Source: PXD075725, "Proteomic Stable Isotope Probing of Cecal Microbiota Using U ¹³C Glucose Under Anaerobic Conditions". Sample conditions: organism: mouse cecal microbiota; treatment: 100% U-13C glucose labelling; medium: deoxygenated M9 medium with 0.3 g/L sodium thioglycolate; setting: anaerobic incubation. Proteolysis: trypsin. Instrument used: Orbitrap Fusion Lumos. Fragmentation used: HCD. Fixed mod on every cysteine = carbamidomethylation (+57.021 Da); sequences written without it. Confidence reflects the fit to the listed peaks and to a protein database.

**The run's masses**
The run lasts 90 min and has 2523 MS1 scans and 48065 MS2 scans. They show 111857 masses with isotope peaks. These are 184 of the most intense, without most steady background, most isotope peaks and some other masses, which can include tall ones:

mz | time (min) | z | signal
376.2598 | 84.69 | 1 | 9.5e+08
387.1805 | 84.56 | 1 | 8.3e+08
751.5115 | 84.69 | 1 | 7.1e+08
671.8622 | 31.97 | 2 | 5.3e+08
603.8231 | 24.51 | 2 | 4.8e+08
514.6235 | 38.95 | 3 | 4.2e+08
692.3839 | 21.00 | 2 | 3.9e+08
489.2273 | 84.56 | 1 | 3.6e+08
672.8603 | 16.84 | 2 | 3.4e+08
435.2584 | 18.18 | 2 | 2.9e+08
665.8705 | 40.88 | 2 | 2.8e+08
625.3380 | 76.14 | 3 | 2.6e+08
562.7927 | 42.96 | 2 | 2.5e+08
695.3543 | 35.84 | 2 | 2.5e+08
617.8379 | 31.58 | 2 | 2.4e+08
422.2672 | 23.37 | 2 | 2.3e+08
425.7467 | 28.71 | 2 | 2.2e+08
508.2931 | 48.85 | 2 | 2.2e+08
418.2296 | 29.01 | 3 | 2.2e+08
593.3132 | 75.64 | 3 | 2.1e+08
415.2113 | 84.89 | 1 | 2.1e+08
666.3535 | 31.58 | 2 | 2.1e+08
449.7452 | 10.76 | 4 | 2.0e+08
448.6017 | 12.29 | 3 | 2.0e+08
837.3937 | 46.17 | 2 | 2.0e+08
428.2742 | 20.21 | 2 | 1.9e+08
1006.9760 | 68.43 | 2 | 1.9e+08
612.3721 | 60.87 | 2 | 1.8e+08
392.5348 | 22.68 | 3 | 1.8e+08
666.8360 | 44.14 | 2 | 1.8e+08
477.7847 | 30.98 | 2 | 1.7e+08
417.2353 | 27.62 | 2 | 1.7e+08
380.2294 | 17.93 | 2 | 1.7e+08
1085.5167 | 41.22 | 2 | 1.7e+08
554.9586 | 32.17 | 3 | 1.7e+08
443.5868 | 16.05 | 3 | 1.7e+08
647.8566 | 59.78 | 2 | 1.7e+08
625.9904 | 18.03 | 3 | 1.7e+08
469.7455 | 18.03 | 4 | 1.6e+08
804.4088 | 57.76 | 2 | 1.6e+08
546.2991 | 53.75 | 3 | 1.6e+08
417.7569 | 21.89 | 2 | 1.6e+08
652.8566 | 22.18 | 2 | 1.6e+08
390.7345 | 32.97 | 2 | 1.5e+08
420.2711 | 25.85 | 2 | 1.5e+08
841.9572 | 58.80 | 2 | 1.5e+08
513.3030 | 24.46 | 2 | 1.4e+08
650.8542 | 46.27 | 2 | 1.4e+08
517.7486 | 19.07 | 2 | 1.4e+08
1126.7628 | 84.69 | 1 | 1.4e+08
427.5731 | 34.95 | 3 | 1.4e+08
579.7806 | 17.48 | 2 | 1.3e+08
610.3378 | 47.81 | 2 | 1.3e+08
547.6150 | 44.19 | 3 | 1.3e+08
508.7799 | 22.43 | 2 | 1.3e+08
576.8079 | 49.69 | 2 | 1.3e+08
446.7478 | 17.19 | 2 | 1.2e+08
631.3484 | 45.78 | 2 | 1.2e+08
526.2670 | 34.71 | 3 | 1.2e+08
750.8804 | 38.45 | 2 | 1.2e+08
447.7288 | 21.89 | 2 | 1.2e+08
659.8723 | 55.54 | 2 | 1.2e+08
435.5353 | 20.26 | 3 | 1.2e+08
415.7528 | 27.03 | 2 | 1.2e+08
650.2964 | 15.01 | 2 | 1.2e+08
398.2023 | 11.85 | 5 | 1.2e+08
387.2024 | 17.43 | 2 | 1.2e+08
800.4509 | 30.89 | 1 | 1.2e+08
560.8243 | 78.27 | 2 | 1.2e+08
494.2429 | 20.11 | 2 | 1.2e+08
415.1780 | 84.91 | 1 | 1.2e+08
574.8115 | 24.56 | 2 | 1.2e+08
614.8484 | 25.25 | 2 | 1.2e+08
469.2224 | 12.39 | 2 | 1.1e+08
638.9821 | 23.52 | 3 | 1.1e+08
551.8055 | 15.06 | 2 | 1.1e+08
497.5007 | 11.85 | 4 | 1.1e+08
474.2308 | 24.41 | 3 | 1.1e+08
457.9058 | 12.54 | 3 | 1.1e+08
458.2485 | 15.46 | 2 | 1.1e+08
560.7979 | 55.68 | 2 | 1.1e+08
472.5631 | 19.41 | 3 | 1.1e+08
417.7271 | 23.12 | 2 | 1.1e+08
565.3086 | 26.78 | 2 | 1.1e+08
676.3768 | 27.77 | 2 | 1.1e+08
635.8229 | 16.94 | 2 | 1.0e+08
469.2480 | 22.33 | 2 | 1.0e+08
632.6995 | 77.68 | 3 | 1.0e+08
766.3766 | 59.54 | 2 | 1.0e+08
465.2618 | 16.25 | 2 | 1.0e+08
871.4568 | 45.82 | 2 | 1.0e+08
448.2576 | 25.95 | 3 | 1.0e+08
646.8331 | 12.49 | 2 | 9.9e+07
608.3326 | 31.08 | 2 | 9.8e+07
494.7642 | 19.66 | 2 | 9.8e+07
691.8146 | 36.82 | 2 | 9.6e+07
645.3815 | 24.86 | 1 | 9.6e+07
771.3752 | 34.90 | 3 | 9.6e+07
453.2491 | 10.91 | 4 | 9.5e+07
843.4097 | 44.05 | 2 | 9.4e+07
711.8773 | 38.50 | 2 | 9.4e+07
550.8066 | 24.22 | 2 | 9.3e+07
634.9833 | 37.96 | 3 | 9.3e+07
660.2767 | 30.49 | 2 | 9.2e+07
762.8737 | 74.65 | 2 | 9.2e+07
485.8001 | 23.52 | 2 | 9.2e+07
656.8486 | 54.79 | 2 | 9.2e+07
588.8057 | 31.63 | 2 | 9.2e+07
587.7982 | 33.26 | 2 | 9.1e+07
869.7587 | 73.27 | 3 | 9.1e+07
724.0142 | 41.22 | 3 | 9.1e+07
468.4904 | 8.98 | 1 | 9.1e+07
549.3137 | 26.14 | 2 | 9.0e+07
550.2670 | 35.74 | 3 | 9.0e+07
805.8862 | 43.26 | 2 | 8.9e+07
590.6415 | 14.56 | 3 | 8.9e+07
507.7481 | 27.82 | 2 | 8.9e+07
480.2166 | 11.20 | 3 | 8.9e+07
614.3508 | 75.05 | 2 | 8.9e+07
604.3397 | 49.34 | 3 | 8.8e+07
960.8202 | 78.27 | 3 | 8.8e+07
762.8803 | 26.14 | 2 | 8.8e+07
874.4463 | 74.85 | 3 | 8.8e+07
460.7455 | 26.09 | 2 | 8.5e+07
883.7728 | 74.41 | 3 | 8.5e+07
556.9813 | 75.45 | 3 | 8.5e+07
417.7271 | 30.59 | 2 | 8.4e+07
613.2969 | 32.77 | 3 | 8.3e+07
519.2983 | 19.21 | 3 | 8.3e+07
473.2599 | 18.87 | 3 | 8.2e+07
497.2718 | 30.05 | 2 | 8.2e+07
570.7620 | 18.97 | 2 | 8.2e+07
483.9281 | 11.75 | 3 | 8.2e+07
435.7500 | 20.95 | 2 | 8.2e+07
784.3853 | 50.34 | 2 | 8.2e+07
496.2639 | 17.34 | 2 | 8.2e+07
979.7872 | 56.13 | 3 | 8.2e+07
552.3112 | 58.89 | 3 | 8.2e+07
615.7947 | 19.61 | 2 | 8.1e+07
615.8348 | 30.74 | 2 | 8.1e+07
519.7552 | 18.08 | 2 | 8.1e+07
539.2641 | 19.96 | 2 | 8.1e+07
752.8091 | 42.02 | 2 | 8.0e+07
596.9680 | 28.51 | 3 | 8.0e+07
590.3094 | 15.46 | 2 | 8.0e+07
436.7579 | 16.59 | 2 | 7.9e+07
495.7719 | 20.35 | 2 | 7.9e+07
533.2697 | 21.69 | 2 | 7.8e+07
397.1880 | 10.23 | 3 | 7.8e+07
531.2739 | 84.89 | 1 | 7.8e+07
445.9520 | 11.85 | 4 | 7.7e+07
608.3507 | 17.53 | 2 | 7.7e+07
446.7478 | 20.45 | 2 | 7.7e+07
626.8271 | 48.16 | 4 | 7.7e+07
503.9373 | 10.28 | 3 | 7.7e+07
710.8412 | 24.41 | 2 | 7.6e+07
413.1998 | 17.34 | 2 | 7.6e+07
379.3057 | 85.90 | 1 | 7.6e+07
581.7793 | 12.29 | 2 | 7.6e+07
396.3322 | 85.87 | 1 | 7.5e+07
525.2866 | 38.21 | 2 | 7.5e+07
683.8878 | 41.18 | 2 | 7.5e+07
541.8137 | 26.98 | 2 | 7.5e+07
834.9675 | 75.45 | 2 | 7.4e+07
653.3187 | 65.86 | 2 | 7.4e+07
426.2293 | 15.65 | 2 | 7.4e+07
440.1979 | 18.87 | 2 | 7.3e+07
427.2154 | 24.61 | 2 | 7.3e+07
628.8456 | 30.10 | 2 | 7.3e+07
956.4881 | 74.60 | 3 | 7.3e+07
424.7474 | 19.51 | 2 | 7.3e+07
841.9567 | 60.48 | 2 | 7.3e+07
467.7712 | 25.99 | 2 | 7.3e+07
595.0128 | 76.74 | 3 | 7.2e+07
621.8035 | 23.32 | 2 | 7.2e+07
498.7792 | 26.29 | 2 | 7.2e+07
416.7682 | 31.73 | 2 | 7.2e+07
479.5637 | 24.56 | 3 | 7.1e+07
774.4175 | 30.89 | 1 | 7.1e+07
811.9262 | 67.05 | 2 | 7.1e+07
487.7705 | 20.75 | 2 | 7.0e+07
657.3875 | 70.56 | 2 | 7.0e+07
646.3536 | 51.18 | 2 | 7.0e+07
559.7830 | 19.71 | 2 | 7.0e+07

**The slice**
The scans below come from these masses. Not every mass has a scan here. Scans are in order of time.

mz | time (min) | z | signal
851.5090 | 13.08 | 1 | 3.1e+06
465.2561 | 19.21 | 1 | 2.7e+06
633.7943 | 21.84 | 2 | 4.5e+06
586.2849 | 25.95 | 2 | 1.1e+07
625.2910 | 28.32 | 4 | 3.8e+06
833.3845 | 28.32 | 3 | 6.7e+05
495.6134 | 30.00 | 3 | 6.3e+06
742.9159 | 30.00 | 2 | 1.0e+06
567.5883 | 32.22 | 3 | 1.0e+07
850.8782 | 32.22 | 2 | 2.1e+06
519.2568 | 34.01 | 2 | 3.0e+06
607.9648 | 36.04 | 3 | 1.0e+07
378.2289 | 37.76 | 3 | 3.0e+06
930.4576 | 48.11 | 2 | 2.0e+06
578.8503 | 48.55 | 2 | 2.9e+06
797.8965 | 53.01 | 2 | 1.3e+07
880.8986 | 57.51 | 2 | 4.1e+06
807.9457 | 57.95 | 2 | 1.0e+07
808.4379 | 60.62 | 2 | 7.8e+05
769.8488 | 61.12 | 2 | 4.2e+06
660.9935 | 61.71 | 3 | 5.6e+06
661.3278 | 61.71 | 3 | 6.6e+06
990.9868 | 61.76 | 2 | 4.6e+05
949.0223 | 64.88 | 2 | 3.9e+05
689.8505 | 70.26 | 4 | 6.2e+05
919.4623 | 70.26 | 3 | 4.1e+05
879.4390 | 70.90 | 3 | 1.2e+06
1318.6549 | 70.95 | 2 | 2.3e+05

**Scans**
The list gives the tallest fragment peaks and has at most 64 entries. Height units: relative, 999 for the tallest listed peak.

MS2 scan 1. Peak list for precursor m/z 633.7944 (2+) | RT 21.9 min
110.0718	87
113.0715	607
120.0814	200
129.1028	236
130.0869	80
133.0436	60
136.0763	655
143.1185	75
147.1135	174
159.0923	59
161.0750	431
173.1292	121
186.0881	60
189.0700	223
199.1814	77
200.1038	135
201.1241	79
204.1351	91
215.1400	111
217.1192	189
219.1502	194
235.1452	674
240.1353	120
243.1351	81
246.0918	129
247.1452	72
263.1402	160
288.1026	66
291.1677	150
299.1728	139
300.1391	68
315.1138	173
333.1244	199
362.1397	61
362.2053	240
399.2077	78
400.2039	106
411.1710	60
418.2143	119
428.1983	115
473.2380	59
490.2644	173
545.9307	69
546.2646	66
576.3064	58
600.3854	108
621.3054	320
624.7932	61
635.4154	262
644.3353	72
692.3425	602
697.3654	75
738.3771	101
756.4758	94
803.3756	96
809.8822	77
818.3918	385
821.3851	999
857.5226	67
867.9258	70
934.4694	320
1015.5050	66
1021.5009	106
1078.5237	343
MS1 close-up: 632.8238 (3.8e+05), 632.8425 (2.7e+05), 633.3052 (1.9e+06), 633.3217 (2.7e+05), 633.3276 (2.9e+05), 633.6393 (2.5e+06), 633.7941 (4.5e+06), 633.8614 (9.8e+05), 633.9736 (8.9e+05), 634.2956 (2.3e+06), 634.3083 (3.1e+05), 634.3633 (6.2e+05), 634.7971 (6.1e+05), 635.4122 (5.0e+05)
Interpretation: GMGSIEAMQAGSK, probability 0.99
Ion assignments: y1-H2O = 129.1028; y1-NH3 = 130.0869; y1 = 147.1135; a2 = 161.0750; SI-CO internal = 173.1292; b2 = 189.0700; QA internal = 200.1038; SI internal = 201.1241; IE-CO internal = 215.1400; y2-NH3 = 217.1192; IE internal = 243.1351; b3 = 246.0918; y3 = 291.1677; b4-H2O = 315.1138; b4 = 333.1244; y4 = 362.2053; b5-H2O = 428.1983; y5-NH3 = 473.2380; y5 = 490.2644; y6 = 621.3054; precursor-H2O++ = 624.7932; y7 = 692.3425; y8-H2O = 803.3756; y8 = 821.3851; y9 = 934.4694; y10 = 1021.5009; y11 = 1078.5237

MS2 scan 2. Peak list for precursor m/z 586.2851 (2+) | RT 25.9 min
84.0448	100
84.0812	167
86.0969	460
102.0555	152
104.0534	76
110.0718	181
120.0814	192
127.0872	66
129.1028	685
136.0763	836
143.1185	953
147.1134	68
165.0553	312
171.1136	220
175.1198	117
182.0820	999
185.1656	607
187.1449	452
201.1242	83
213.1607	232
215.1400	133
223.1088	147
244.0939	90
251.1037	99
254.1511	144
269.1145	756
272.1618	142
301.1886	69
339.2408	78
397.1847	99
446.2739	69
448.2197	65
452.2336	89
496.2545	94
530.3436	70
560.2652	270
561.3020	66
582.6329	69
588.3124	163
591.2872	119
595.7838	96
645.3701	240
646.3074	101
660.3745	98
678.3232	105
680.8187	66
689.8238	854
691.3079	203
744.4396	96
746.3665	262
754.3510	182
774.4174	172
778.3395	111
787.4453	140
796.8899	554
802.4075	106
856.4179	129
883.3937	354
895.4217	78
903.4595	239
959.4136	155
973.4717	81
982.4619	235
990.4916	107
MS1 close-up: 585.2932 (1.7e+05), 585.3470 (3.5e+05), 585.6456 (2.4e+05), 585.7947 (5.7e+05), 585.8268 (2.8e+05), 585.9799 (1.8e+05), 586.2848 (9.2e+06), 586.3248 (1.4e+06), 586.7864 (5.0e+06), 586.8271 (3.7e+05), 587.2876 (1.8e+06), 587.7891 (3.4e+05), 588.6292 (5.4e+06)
Interpretation: VLKGDFNESY, probability 0.99
Ion assignments: imm(E-H2O) = 84.0448; imm(K-NH3) = 84.0812; imm(L/I) = 86.0969; imm(E) = 102.0555; imm(F) = 120.0814; imm(Y) = 136.0763; y1 = 182.0820; a2 = 185.1656; b2 = 213.1607; y2-H2O = 251.1037; y2 = 269.1145; KGDF internal = 448.2197; b8++ = 452.2336; b6 = 660.3745; b7 = 774.4174; b8 = 903.4595; y8 = 959.4136; b9-NH3 = 973.4717; b9 = 990.4916

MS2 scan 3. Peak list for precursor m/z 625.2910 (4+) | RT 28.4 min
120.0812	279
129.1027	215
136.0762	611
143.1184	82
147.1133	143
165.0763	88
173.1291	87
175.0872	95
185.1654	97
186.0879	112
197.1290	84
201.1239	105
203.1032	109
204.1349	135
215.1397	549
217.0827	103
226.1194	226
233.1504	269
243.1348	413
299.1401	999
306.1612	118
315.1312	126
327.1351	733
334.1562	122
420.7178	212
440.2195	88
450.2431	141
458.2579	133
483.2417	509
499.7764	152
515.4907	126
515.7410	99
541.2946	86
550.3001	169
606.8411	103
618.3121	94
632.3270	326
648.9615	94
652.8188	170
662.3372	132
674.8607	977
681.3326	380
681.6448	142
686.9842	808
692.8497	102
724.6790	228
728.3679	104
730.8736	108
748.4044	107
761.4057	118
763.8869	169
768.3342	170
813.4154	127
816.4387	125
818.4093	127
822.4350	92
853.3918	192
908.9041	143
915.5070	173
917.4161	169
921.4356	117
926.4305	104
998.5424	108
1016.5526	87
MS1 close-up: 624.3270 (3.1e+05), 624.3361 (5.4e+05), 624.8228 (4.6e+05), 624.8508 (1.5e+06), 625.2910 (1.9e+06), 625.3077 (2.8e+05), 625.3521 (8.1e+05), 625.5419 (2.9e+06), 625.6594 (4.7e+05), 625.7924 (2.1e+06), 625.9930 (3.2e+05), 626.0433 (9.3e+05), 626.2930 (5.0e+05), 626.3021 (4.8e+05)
Interpretation: YYLPQQGIASMHCSANTDKEGK, probability 0.90
Ion assignments: y1-H2O = 129.1027; imm(Y) = 136.0762; y1 = 147.1133; y2 = 204.1349; a2 = 299.1401; b2 = 327.1351; b3 = 440.2195; y19++++ = 515.4907; y19++++ isotope = 515.7410; y19+++ = 686.9842; y20+++ = 724.6790; y14++ = 768.3342; y16++ = 853.3918; y17-NH3++ = 908.9041; y17++ = 917.4161

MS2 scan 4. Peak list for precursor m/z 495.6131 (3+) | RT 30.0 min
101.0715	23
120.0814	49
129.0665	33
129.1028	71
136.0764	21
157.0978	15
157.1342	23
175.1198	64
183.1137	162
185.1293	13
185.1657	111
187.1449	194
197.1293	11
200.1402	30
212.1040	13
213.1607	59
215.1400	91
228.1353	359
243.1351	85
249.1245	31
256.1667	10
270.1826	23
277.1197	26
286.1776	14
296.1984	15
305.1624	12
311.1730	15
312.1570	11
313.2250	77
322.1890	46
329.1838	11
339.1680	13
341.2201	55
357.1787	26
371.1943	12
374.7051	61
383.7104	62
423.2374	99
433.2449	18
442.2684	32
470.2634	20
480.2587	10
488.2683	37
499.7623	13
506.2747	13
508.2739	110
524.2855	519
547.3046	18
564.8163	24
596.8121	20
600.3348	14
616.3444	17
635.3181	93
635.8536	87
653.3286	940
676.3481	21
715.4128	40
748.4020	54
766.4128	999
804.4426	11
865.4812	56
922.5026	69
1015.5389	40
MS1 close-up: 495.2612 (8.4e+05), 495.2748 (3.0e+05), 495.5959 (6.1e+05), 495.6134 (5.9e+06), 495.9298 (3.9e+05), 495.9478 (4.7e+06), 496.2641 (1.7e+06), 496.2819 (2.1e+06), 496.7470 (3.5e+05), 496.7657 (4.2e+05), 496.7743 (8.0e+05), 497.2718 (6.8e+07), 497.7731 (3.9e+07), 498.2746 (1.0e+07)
Interpretation: TLAALPNKEGMLAR, probability 0.90
Ion assignments: y1 = 175.1198; a2 = 187.1449; b2-H2O = 197.1293; b2 = 215.1400; b3 = 286.1776; y9-NH3++ = 499.7623; y9++ = 508.2739; y5 = 547.3046; y10++ = 564.8163; y11++ = 600.3348; y12++ = 635.8536; y6 = 676.3481; y7 = 804.4426; y9 = 1015.5389

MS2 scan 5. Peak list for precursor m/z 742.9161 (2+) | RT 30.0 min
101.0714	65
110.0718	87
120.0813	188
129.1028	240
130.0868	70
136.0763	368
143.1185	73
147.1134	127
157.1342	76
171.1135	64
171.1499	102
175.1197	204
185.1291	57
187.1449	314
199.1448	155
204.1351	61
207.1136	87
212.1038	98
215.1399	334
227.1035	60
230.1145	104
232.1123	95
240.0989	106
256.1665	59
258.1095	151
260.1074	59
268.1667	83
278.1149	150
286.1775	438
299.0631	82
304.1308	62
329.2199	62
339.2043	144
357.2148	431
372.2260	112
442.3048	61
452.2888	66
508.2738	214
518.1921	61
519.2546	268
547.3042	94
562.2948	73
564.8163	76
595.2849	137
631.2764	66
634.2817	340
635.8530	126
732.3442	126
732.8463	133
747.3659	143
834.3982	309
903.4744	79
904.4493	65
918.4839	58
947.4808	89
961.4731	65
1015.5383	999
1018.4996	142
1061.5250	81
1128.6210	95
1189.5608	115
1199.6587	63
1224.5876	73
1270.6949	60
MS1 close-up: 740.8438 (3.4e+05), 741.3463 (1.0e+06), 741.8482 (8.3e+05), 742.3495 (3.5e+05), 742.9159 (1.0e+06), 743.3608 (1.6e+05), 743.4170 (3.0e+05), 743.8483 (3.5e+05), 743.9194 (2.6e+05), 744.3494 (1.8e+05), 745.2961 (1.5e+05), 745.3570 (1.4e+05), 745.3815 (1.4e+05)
The same neutral mass as scan 4, in a different charge state and at about the same time. The peaks in common include scan 4's b2, b3, y1, y5, y9, y9++, y10++ and y12++.
Interpretation: TLAALPNKEGMLAR, probability 0.99
Ion assignments: LA-CO internal = 157.1342; y1 = 175.1197; LA internal = 185.1291; a2 = 187.1449; PN internal = 212.1038; b2 = 215.1399; LAA internal = 256.1665; b3-H2O = 268.1667; b3 = 286.1775; a4 = 329.2199; b4-H2O = 339.2043; b4 = 357.2148; b5-H2O = 452.2888; y9++ = 508.2738; y5 = 547.3042; y10++ = 564.8163; y12++ = 635.8530; y8 = 918.4839; y9 = 1015.5383; y10 = 1128.6210; y11 = 1199.6587; y12 = 1270.6949

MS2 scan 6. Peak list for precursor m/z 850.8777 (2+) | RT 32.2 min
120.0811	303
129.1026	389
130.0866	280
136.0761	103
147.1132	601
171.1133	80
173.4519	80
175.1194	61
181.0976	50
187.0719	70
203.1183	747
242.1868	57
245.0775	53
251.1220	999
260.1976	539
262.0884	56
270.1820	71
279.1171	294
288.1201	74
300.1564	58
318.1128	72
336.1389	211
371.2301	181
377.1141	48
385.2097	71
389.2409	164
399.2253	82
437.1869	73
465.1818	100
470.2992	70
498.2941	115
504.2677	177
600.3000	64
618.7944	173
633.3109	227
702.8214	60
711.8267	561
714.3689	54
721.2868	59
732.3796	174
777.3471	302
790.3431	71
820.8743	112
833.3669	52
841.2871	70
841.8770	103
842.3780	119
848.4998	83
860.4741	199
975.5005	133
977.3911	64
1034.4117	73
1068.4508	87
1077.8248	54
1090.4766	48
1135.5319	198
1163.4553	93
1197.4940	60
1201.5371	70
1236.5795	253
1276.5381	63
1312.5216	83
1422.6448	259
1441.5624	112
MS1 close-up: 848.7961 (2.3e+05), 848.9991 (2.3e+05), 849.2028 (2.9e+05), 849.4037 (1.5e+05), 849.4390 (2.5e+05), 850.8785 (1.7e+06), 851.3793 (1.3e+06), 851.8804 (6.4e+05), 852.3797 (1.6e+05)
Interpretation: FMGETCDKVEDEIK, probability 0.99
Ion assignments: imm(F) = 120.0811; y1-H2O = 129.1026; y1-NH3 = 130.0866; y1 = 147.1132; GE internal = 187.0719; y2-H2O = 242.1868; ED internal = 245.0775; a2 = 251.1220; y2 = 260.1976; TC internal = 262.0884; b2 = 279.1171; GET internal = 288.1201; MGE internal = 318.1128; b3 = 336.1389; y3-H2O = 371.2301; TCD internal = 377.1141; y3 = 389.2409; a4 = 437.1869; b4 = 465.1818; y4 = 504.2677; y10++ = 618.7944; y5 = 633.3109; y12-H2O++ = 702.8214; y12++ = 711.8267; y6-H2O = 714.3689; b12++ = 721.2868; y6 = 732.3796; y13++ = 777.3471; b7 = 841.2871; precursor-H2O++ = 841.8770; precursor-H2O++ isotope = 842.3780; y7 = 860.4741; y8 = 975.5005; b9 = 1068.4508; y9 = 1135.5319; b10 = 1197.4940; y10 = 1236.5795; b11 = 1312.5216; y12 = 1422.6448; b12 = 1441.5624

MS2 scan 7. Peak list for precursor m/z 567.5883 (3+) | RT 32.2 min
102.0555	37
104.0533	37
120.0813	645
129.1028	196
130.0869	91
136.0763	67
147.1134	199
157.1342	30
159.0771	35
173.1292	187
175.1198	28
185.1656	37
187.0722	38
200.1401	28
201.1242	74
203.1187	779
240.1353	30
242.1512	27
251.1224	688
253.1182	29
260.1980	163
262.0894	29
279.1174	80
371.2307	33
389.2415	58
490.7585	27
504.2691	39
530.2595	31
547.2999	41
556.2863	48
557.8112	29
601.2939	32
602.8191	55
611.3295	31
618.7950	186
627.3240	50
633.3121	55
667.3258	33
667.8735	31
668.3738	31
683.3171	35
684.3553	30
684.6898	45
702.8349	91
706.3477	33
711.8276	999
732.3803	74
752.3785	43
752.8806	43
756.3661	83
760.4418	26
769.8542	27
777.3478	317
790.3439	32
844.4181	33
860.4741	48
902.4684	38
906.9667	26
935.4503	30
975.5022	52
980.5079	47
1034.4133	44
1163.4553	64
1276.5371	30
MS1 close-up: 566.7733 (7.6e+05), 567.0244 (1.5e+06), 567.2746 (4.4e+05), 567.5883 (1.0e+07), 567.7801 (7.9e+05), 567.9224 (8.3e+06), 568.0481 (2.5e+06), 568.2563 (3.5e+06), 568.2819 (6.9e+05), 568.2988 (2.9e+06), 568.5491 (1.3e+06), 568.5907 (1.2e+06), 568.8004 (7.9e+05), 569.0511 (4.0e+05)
Same neutral mass as scan 6, in a different charge state and at about the same time. The peaks in common include that scan's y4, y5, y6, y7, y8, y10++, y12++ and y13++.
Interpretation: FMGETCDKVEDEIK, probability 0.99
Ion assignments: imm(E) = 102.0555; imm(M) = 104.0533; imm(F) = 120.0813; y1-H2O = 129.1028; y1-NH3 = 130.0869; y1 = 147.1134; GE-CO internal = 159.0771; GE internal = 187.0722; a2 = 251.1224; y2 = 260.1980; b2 = 279.1174; y3-H2O = 371.2307; y3 = 389.2415; y4 = 504.2691; y10++ = 618.7950; y5 = 633.3121; y11++ = 683.3171; y12++ = 711.8276; y6 = 732.3803; y13++ = 777.3478; y7 = 860.4741; y8 = 975.5022

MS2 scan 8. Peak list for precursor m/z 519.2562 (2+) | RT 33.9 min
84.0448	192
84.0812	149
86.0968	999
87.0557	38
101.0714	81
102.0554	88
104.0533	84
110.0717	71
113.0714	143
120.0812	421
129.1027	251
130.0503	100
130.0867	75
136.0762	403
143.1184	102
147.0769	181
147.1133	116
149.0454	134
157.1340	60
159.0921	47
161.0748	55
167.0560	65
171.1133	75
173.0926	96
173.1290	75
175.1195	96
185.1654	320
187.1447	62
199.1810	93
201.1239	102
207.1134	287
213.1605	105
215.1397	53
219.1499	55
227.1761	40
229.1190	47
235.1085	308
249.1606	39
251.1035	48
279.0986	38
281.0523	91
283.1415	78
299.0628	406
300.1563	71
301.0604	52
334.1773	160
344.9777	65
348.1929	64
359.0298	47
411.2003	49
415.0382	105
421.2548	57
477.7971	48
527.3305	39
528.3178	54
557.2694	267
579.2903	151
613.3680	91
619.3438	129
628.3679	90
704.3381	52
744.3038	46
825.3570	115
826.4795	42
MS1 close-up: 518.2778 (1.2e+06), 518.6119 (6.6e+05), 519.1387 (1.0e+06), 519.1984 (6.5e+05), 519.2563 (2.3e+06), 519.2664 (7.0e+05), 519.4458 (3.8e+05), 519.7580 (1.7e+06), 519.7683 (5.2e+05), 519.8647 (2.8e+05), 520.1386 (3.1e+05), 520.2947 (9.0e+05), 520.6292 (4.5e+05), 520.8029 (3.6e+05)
Interpretation: AYVFPGQGAQ, probability 0.50
Ion assignments: imm(Q-NH3) = 84.0448; imm(Q) = 101.0714; imm(F) = 120.0812; y1-NH3 = 130.0503; imm(Y) = 136.0762; y1 = 147.0769; a2 = 207.1134; b2 = 235.1085; PGQ internal = 283.1415; b3 = 334.1773; PGQGA internal = 411.2003; y6 = 557.2694; y7 = 704.3381

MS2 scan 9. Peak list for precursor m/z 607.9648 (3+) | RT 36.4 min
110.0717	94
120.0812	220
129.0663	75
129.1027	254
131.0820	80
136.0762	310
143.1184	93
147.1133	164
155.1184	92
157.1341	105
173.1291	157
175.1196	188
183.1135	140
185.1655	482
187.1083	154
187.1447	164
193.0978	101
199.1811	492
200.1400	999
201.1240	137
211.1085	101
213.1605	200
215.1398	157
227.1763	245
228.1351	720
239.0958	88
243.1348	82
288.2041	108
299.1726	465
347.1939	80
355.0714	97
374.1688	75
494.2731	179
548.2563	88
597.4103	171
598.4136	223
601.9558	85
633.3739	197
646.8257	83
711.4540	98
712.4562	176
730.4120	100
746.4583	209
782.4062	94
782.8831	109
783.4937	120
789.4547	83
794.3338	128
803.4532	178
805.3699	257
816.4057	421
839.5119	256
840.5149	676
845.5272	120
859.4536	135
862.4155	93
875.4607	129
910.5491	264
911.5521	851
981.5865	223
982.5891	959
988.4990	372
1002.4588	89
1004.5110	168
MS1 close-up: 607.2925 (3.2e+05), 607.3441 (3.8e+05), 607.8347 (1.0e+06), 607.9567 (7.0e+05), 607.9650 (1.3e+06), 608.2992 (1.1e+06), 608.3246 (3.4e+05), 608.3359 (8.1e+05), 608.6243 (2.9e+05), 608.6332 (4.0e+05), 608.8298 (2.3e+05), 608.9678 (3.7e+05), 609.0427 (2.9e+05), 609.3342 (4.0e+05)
Interpretation: VLSDDPEHIPGEVCVR, probability 0.60
Ion assignments: imm(H) = 110.0717; y1 = 175.1196; a2 = 185.1655; b2 = 213.1605; y11++ = 646.8257; y14++ = 805.3699; y7 = 816.4057

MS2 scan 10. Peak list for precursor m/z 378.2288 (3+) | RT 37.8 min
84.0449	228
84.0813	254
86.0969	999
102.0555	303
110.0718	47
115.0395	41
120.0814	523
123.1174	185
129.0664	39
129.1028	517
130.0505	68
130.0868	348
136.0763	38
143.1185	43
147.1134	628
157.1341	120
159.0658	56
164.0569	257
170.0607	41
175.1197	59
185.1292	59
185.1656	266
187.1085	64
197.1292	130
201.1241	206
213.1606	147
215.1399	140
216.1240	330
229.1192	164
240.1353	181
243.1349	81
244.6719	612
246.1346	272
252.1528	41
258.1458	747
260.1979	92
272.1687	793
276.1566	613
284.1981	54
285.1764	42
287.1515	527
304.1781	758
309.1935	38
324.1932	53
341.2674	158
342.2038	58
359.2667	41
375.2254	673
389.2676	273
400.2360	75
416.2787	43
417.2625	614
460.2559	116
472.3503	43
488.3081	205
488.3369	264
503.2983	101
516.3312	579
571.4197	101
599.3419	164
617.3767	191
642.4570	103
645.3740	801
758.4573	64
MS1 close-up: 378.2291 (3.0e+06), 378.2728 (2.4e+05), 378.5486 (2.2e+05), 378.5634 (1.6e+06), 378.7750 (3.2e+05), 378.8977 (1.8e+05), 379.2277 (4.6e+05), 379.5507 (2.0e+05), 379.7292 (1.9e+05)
Interpretation: FRLVEIVEK, probability 0.99
Ion assignments: imm(E-H2O) = 84.0449; imm(K-NH3) = 84.0813; imm(L/I) = 86.0969; imm(E) = 102.0555; imm(F) = 120.0814; y1-H2O = 129.1028; y1-NH3 = 130.0868; y1 = 147.1134; LV-CO internal = 185.1656; VE-CO internal = 201.1241; LV internal = 213.1606; EI-CO internal = 215.1399; VE internal = 229.1192; EI internal = 243.1349; y2-H2O = 258.1458; y2 = 276.1566; b2-NH3 = 287.1515; b2 = 304.1781; LVE-H2O internal = 324.1932; LVE internal = 342.2038; y3 = 375.2254; a3 = 389.2676; b3-NH3 = 400.2360; b3 = 417.2625; y4 = 488.3081; a4 = 488.3369; b4 = 516.3312; y5-H2O = 599.3419; a5 = 617.3767; b5 = 645.3740; b6 = 758.4573

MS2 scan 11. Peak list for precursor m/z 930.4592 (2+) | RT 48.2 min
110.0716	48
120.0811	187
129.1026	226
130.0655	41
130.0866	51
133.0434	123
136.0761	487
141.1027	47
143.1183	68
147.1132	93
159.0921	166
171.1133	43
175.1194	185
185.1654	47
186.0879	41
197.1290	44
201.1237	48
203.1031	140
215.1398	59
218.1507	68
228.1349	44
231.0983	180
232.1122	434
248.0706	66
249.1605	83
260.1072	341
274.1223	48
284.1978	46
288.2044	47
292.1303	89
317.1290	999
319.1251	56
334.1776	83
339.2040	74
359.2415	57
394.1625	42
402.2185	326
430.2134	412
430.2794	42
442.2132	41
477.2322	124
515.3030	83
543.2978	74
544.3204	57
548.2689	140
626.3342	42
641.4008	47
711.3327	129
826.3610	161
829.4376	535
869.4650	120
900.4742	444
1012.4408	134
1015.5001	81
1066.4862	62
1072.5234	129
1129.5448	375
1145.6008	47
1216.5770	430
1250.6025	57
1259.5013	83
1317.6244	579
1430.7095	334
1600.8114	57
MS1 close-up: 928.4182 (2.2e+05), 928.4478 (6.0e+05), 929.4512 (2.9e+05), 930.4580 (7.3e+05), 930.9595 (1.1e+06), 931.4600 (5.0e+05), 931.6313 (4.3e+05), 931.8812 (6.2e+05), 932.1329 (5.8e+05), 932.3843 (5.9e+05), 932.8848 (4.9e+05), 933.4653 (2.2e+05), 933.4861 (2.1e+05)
Interpretation: CVGILTSGGDAPGMNAAIR, probability 0.99
Ion assignments: a1 = 133.0434; GI-CO internal = 143.1183; GI internal = 171.1133; y1 = 175.1194; NA internal = 186.0879; LT-H2O internal = 197.1290; LT internal = 215.1398; a2 = 232.1122; b2 = 260.1072; GIL internal = 284.1978; y2 = 288.2044; b3 = 317.1290; y3 = 359.2415; a4 = 402.2185; b4 = 430.2134; y4 = 430.2794; a5 = 515.3030; b5 = 543.2978; y5 = 544.3204; b6-H2O = 626.3342; y8 = 829.4376; y9 = 900.4742; y10 = 1015.5001; y11 = 1072.5234; y12 = 1129.5448; y13 = 1216.5770; y14 = 1317.6244; y15 = 1430.7095; y17 = 1600.8114

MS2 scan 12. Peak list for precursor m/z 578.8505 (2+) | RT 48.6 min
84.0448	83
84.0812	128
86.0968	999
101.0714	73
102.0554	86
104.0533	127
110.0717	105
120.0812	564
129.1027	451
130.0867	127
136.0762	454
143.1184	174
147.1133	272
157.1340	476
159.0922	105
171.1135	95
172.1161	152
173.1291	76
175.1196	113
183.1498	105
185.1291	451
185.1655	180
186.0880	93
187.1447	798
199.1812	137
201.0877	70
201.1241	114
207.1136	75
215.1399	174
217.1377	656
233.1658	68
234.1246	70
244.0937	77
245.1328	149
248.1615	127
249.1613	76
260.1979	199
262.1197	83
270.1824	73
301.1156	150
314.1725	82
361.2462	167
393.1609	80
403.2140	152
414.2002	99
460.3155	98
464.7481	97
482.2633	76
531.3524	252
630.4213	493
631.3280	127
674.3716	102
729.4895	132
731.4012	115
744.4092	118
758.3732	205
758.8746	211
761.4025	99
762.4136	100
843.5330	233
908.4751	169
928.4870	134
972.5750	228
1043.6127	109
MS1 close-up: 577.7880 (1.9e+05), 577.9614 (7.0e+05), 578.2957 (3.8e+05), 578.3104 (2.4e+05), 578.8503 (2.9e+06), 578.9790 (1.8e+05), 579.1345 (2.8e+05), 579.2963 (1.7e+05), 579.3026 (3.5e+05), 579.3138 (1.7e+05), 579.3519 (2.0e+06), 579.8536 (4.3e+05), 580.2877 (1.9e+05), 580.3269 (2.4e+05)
Interpretation: LAENVVAVLTK, probability 0.99
Ion assignments: imm(E-H2O) = 84.0448; imm(K-NH3) = 84.0812; imm(L/I) = 86.0968; imm(E) = 102.0554; y1-H2O = 129.1027; y1-NH3 = 130.0867; y1 = 147.1133; a2 = 157.1340; b2 = 185.1291; y2 = 248.1615; VVA internal = 270.1824; b3 = 314.1725; y3 = 361.2462; AENV internal = 414.2002; y4 = 460.3155; y5 = 531.3524; y6 = 630.4213; y7 = 729.4895; y8 = 843.5330; y9 = 972.5750; y10 = 1043.6127

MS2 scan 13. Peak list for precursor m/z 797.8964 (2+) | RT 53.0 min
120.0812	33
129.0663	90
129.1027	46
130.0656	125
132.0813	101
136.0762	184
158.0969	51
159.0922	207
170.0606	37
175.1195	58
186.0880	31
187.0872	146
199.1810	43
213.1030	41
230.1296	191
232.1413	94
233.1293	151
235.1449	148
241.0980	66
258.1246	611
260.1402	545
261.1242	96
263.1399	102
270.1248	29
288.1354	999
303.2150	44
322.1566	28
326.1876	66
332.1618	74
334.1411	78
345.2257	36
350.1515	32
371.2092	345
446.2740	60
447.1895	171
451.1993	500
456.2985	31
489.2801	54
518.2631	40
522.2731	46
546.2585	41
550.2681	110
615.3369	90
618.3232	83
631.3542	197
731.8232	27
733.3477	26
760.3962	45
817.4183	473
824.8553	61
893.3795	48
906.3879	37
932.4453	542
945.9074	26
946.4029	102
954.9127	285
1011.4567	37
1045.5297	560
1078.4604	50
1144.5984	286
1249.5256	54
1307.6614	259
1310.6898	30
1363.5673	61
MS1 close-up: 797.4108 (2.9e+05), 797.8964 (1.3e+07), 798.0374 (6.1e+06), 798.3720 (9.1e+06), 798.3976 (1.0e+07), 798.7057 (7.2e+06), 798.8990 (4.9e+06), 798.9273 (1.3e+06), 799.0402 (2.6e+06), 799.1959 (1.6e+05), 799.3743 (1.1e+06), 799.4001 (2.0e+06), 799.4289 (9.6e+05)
Interpretation: TWYVIDGEGQTLGR, probability 0.99
Ion assignments: imm(Y) = 136.0762; imm(W) = 159.0922; y1 = 175.1195; GQ internal = 186.0880; y2 = 232.1413; YV-CO internal = 235.1449; a2 = 260.1402; YV internal = 263.1399; b2-H2O = 270.1248; b2 = 288.1354; WY-CO internal = 322.1566; y3 = 345.2257; WY internal = 350.1515; y4 = 446.2740; b3 = 451.1993; a4 = 522.2731; b4 = 550.2681; y6 = 631.3542; y7 = 760.3962; y8 = 817.4183; y9 = 932.4453; y10 = 1045.5297; y11 = 1144.5984; y12 = 1307.6614

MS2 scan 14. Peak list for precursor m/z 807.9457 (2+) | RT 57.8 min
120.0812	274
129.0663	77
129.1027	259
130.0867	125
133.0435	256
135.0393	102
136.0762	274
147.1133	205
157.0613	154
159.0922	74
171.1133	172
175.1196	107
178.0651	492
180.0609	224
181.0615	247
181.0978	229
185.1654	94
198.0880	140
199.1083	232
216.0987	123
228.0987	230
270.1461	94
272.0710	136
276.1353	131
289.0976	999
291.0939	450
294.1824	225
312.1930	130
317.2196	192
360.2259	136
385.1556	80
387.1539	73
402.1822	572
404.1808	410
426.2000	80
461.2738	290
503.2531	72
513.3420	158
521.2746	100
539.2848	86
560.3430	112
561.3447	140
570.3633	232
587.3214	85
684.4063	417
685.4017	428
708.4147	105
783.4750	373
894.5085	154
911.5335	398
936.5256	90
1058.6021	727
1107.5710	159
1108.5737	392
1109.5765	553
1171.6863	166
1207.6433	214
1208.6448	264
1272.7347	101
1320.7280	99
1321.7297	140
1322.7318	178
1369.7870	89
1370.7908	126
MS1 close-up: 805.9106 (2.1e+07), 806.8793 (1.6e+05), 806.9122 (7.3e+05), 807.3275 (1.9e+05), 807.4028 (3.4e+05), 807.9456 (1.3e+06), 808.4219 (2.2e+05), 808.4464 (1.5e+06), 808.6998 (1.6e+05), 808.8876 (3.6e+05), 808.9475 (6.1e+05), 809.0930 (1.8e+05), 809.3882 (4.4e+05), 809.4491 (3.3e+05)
Interpretation: SSAPTLFQVNGPVGLK, probability 0.99
Ion assignments: imm(F) = 120.0812; y1-H2O = 129.1027; y1-NH3 = 130.0867; y1 = 147.1133; b2-H2O = 157.0613; b3-H2O = 228.0987; APT internal = 270.1461; PTL-H2O internal = 294.1824; PTL internal = 312.1930; y3 = 317.2196; b5-H2O = 426.2000; y5 = 513.3420; b6-H2O = 539.2848; y6 = 570.3633; PTLFQ internal = 587.3214; y7 = 684.4063; y13++ = 685.4017; y8 = 783.4750; y9-NH3 = 894.5085; y9 = 911.5335; y10 = 1058.6021; y11 = 1171.6863; y12 = 1272.7347; y13 = 1369.7870; y13 isotope = 1370.7908

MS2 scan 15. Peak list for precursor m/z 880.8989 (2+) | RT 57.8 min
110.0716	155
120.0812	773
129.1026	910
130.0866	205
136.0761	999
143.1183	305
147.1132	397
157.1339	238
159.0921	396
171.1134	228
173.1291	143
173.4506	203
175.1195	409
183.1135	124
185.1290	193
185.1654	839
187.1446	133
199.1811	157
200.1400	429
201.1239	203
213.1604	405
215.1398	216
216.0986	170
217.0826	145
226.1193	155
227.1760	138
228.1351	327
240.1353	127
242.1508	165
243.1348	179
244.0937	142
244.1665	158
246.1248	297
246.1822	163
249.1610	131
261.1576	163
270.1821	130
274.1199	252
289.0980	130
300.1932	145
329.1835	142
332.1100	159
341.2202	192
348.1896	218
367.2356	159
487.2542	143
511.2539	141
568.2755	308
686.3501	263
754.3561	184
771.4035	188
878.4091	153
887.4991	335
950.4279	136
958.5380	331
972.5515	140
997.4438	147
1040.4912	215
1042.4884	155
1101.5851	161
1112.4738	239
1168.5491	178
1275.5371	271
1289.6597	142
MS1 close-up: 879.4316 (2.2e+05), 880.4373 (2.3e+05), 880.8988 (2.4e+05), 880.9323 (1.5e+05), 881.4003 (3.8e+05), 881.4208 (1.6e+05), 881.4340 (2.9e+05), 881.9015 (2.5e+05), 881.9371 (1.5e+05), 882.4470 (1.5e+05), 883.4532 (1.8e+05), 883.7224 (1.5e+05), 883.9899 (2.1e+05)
Interpretation: IVSWYDNEWGYSNK, probability 0.99
Ion assignments: y1-H2O = 129.1026; y1-NH3 = 130.0866; imm(Y) = 136.0761; y1 = 147.1132; imm(W) = 159.0921; a2 = 185.1654; b2 = 213.1604; y2 = 261.1576; b3 = 300.1932; y3 = 348.1896; y4 = 511.2539; y5 = 568.2755; y6 = 754.3561; b7 = 878.4091; y8 = 997.4438; y9 = 1112.4738; y10 = 1275.5371

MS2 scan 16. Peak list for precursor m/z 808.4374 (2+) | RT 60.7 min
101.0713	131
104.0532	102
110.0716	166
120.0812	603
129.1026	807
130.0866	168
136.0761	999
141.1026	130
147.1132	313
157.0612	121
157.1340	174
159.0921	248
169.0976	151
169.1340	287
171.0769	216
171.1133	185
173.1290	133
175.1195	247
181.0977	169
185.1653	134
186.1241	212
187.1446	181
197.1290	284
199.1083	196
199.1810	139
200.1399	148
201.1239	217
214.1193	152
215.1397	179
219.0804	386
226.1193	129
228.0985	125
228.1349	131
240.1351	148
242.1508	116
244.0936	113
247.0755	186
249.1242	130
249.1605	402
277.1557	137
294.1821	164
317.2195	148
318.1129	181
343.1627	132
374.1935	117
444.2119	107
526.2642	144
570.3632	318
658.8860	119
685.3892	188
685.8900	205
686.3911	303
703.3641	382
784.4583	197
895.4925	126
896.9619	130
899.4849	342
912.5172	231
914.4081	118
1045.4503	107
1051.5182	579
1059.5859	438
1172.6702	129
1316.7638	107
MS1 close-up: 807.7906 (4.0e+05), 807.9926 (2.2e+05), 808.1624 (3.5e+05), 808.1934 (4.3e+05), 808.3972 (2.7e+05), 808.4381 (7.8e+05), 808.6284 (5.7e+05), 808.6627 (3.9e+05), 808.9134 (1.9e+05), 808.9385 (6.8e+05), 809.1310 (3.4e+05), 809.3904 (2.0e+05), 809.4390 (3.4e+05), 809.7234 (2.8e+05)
Relative to scan 14, the neutral mass is about 0.98 Da heavier. Shared peaks include scan 14's y1, y3 and y6. Moved by the same mass: scan 14's y7 to 685.3892, y8 to 784.4583, y9 to 912.5172, y10 to 1059.5859, y11 to 1172.6702.
Interpretation: SSAPTLFQVN(+0.98)GPVGLK, probability 0.99
Ion assignments: imm(Q) = 101.0713; imm(F) = 120.0812; y1-H2O = 129.1026; y1-NH3 = 130.0866; y1 = 147.1132; b2-H2O = 157.0612; b3-H2O = 228.0985; y3 = 317.2195; b4 = 343.1627; b5 = 444.2119; y6 = 570.3632; y7 = 685.3892; y13++ = 685.8900; PTLFQV internal = 686.3911; y8 = 784.4583; y9-NH3 = 895.4925; y9 = 912.5172; y10 = 1059.5859; y11 = 1172.6702

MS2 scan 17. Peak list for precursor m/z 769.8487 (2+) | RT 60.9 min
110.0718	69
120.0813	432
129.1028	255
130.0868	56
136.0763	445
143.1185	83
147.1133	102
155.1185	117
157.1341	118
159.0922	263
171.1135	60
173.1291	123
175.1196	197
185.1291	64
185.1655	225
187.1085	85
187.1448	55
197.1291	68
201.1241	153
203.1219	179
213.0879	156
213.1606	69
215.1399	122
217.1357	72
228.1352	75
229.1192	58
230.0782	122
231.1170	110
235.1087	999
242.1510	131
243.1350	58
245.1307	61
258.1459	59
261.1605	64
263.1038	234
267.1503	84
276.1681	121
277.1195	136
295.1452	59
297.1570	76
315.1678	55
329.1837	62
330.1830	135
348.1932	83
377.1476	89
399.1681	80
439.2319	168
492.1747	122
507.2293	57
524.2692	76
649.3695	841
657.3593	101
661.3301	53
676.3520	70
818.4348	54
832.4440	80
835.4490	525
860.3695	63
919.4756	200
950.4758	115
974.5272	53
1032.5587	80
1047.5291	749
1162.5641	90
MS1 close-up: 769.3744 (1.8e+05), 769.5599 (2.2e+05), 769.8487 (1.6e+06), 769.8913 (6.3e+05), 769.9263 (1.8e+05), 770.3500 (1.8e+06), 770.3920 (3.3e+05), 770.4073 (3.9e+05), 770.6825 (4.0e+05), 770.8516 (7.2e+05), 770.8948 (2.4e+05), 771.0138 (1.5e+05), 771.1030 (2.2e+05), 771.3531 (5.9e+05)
Interpretation: DFNDPDWPIYTR, probability 0.99
Ion assignments: imm(F) = 120.0813; imm(Y) = 136.0763; imm(W) = 159.0922; y1 = 175.1196; DP internal = 213.0879; ND internal = 230.0782; a2 = 235.1087; b2 = 263.1038; y2 = 276.1681; b3 = 377.1476; PDW internal = 399.1681; y3 = 439.2319; b4 = 492.1747; y8++ = 524.2692; y5 = 649.3695; y6 = 835.4490; y7 = 950.4758; y8 = 1047.5291; y9 = 1162.5641

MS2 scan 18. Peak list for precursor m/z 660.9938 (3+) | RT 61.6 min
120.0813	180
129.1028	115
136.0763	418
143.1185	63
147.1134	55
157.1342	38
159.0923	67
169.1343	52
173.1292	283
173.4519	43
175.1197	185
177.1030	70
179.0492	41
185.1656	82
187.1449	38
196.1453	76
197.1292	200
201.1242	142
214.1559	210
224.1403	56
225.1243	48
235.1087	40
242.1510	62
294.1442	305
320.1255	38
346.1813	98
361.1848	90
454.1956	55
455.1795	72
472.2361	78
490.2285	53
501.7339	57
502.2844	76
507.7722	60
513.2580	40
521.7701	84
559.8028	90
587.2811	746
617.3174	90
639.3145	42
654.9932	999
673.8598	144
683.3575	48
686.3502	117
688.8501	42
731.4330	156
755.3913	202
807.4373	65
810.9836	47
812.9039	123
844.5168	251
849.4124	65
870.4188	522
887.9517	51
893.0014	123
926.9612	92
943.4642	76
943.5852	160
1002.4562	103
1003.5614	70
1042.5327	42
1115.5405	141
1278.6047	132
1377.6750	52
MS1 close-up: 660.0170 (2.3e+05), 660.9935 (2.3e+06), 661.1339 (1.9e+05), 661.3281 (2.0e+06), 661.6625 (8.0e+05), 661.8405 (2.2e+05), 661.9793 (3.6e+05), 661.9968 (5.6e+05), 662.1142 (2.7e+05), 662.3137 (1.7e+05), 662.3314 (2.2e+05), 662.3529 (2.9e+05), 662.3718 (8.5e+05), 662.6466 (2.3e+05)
Interpretation: QLDDYIDRLYVPEADR, probability 0.99
Ion assignments: imm(Y) = 136.0763; VP-CO internal = 169.1343; y1 = 175.1197; VP internal = 197.1292; a2 = 214.1559; b2-H2O = 224.1403; b2-NH3 = 225.1243; b2 = 242.1510; y5++ = 294.1442; y3 = 361.1848; b4-H2O = 454.1956; b4-NH3 = 455.1795; y4 = 490.2285; b8-NH3++ = 501.7339; y9++ = 559.8028; y5 = 587.2811; y10++ = 617.3174; b10-H2O++ = 639.3145; precursor-H2O+++ = 654.9932; y11++ = 673.8598; y6 = 686.3502; b11-H2O++ = 688.8501; y12++ = 755.3913; y13++ = 812.9039; y7 = 849.4124; y14++ = 870.4188; y15++ = 926.9612; b8-NH3 = 1002.4562; b9-NH3 = 1115.5405; b10-NH3 = 1278.6047; b11-NH3 = 1377.6750

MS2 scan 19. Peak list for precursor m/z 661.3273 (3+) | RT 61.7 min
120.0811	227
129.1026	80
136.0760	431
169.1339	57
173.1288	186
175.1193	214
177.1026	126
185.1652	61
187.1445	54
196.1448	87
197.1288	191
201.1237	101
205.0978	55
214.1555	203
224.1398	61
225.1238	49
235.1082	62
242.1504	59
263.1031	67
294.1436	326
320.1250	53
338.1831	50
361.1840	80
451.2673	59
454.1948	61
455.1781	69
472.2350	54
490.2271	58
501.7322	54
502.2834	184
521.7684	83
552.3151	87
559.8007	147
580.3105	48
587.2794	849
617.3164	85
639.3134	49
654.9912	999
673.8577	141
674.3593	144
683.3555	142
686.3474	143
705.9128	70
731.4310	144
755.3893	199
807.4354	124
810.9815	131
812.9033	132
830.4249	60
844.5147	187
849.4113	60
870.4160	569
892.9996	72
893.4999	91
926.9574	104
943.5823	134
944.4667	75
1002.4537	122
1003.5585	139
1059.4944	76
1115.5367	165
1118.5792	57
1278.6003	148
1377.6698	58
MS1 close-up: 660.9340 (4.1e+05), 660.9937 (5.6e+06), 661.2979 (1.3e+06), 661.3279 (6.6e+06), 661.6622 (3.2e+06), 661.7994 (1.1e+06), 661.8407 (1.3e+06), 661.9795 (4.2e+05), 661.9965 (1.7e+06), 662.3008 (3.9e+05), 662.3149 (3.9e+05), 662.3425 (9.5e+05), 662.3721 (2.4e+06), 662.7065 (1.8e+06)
Interpretation: QLDDYIDRLYVPEADR selected as M+1, probability 0.99
Ion assignments: imm(Y) = 136.0760; VP-CO internal = 169.1339; y1 = 175.1193; VP internal = 197.1288; a2 = 214.1555; b2-H2O = 224.1398; b2-NH3 = 225.1238; b2 = 242.1504; y5++ = 294.1436; y3 = 361.1840; b4-H2O = 454.1948; b4-NH3 = 455.1781; y4 = 490.2271; b8-NH3++ = 501.7322; y9++ = 559.8007; y5 = 587.2794; y10++ = 617.3164; b10-H2O++ = 639.3134; precursor-H2O+++ = 654.9912; y11++ = 673.8577; y11++ isotope = 674.3593; y6 = 686.3474; y12++ = 755.3893; y13++ = 812.9033; y7 = 849.4113; y14++ = 870.4160; y15++ = 926.9574; b8-NH3 = 1002.4537; b9-NH3 = 1115.5367; b10-NH3 = 1278.6003; b11-NH3 = 1377.6698

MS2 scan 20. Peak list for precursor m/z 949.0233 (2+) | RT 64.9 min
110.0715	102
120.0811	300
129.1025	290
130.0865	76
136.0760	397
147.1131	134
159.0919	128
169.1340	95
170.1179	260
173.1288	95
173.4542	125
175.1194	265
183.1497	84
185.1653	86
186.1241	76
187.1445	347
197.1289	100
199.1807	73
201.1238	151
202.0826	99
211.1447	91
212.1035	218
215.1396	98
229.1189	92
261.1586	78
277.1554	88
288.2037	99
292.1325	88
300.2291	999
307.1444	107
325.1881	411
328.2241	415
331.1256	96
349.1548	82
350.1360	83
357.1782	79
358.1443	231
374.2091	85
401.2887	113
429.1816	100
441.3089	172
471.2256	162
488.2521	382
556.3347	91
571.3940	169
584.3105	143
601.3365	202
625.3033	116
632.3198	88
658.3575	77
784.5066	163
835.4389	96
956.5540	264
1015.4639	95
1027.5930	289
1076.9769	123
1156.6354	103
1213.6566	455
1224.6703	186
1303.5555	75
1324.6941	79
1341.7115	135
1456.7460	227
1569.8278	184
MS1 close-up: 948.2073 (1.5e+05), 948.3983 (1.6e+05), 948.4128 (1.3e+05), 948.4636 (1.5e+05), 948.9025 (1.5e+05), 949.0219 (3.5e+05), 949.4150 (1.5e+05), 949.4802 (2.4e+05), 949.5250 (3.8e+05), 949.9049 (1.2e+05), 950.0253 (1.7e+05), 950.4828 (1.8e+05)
Interpretation: none found

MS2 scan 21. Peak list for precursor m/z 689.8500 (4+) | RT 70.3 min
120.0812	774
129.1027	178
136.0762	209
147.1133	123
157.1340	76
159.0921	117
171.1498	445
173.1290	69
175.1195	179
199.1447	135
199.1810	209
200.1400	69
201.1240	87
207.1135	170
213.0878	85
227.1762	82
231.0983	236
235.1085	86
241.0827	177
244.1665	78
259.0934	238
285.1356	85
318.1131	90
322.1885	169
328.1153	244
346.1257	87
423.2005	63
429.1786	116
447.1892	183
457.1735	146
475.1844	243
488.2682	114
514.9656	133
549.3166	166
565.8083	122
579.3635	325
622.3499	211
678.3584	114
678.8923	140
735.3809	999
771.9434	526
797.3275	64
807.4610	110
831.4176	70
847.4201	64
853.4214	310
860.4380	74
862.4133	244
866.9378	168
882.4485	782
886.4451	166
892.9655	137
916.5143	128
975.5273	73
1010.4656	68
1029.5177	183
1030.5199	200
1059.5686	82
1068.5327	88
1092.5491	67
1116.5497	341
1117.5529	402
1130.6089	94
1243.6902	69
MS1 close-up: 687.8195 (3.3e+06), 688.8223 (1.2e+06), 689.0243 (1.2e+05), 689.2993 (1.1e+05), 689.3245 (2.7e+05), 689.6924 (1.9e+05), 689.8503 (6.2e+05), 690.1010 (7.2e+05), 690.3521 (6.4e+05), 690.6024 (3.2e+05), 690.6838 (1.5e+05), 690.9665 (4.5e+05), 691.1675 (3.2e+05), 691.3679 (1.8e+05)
Interpretation: VVGDHLMEEENFIIAAKDNEELLK, probability 0.90
Ion assignments: imm(F) = 120.0812; y1-H2O = 129.1027; y1 = 147.1133; a2 = 171.1498; b2 = 199.1447; GDHL internal = 423.2005; y10++ = 565.8083; y11++ = 622.3499; y12++ = 678.8923; y22+++ = 853.4214; y7 = 860.4380; y23+++ = 886.4451; b9 = 1010.4656; y9 = 1059.5686; y18++ = 1068.5327; y10 = 1130.6089; y11 = 1243.6902

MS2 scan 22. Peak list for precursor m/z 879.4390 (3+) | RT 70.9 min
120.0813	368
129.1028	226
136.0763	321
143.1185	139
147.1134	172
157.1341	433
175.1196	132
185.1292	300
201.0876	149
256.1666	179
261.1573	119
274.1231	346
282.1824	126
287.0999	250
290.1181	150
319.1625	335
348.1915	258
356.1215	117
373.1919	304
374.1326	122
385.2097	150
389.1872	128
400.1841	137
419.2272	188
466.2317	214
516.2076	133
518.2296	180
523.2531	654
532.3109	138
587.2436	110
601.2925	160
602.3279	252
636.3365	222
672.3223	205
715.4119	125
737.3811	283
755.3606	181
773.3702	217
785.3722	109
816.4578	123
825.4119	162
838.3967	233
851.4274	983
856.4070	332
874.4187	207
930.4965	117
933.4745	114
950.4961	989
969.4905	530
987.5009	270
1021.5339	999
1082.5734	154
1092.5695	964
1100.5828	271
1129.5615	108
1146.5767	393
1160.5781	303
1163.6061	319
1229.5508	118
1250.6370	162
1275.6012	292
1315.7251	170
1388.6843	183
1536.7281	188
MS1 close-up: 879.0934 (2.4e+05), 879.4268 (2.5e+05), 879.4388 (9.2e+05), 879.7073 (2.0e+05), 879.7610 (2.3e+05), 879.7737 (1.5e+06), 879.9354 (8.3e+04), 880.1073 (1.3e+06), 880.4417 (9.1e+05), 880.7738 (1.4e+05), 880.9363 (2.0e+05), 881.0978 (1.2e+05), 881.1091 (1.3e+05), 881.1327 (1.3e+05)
Interpretation: ALAETDATTIIGGGDSAAAVNTLGFGDK, probability 0.99
Ion assignments: imm(F) = 120.0813; y1-H2O = 129.1028; y1 = 147.1134; a2 = 157.1341; b2 = 185.1292; AE internal = 201.0876; b3 = 256.1666; GGGD internal = 287.0999; y3 = 319.1625; b4 = 385.2097; TLGF internal = 419.2272; y4 = 466.2317; y5 = 523.2531; y6 = 636.3365; b7 = 672.3223; y7 = 737.3811; b8-H2O = 755.3606; b8 = 773.3702; y18++ = 825.4119; y8 = 851.4274; b9-H2O = 856.4070; b9 = 874.4187; y9-NH3 = 933.4745; y9 = 950.4961; b10-H2O = 969.4905; b10 = 987.5009; y10 = 1021.5339; b11-H2O = 1082.5734; y11 = 1092.5695; b11 = 1100.5828; y12-NH3 = 1146.5767; y12 = 1163.6061; y13 = 1250.6370; y17 = 1536.7281

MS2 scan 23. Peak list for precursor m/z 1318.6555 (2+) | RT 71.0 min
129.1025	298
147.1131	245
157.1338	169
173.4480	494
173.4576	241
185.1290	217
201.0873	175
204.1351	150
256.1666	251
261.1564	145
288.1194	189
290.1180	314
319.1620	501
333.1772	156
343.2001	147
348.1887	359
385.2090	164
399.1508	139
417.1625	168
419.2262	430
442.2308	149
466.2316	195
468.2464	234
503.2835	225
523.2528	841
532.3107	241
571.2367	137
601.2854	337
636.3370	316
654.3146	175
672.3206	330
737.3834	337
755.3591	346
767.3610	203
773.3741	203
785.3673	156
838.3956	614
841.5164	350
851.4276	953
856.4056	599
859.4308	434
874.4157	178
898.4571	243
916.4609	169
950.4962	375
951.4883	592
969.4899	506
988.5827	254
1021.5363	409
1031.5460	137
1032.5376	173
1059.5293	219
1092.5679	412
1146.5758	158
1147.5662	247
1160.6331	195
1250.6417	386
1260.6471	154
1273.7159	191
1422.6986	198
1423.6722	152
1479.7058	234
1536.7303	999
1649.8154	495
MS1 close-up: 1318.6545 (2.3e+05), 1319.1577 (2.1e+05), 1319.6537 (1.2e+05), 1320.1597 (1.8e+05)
The same neutral mass as scan 22, in a different charge state and at about the same time. The peaks in common include scan 22's y6, y7, y8, y9, y10, y11, y13 and y17.
Interpretation: ALAETDATTIIGGGDSAAAVNTLGFGDK, probability 0.99
Ion assignments: y1-H2O = 129.1025; y1 = 147.1131; a2 = 157.1338; b2 = 185.1290; AE internal = 201.0873; b3 = 256.1666; TDA internal = 288.1194; y3 = 319.1620; b4 = 385.2090; AETD internal = 417.1625; y4 = 466.2316; b5-H2O = 468.2464; y5 = 523.2528; b6 = 601.2854; y6 = 636.3370; b7-H2O = 654.3146; b7 = 672.3206; y7 = 737.3834; b8-H2O = 755.3591; b8 = 773.3741; y8 = 851.4276; b9-H2O = 856.4056; b9 = 874.4157; y9 = 950.4962; b10-H2O = 969.4899; y10 = 1021.5363; y11 = 1092.5679; y12-NH3 = 1146.5758; y13 = 1250.6417; y15 = 1422.6986; y16 = 1479.7058; y17 = 1536.7303; y18 = 1649.8154
Apparently also in the isolation window: VATGLTADCTQLEIGDFPLKAVEGK, 2+, precursor 1317.18. Ions: y2 = 204.1351; y3 = 333.1772; y5 = 503.2835; y8 = 841.5164; y9 = 988.5827; y11 = 1160.6331; y12 = 1273.7159

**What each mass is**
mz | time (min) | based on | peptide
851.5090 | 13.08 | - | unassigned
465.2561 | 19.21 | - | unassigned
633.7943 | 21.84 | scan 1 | GMGSIEAMQAGSK
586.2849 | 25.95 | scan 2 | VLKGDFNESY
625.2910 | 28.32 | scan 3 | YYLPQQGIASMHCSANTDKEGK
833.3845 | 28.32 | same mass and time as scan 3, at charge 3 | YYLPQQGIASMHCSANTDKEGK
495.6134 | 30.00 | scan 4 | TLAALPNKEGMLAR
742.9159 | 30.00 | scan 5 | TLAALPNKEGMLAR
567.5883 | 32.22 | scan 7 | FMGETCDKVEDEIK
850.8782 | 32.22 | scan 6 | FMGETCDKVEDEIK
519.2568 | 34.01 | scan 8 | AYVFPGQGAQ (uncertain)
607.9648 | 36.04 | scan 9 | VLSDDPEHIPGEVCVR (uncertain)
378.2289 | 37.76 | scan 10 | FRLVEIVEK
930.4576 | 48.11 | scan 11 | CVGILTSGGDAPGMNAAIR
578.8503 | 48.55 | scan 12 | LAENVVAVLTK
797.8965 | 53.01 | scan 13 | TWYVIDGEGQTLGR
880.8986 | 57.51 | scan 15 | IVSWYDNEWGYSNK
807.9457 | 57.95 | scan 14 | SSAPTLFQVNGPVGLK
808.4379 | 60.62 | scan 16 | SSAPTLFQVN(+0.98)GPVGLK
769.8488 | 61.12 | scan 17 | DFNDPDWPIYTR
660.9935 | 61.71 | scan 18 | QLDDYIDRLYVPEADR
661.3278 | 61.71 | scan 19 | QLDDYIDRLYVPEADR selected as M+1
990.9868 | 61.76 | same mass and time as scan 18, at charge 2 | QLDDYIDRLYVPEADR
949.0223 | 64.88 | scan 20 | unassigned
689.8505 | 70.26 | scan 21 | VVGDHLMEEENFIIAAKDNEELLK
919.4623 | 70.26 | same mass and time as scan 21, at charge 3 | VVGDHLMEEENFIIAAKDNEELLK
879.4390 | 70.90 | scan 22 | ALAETDATTIIGGGDSAAAVNTLGFGDK
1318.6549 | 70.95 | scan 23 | ALAETDATTIIGGGDSAAAVNTLGFGDK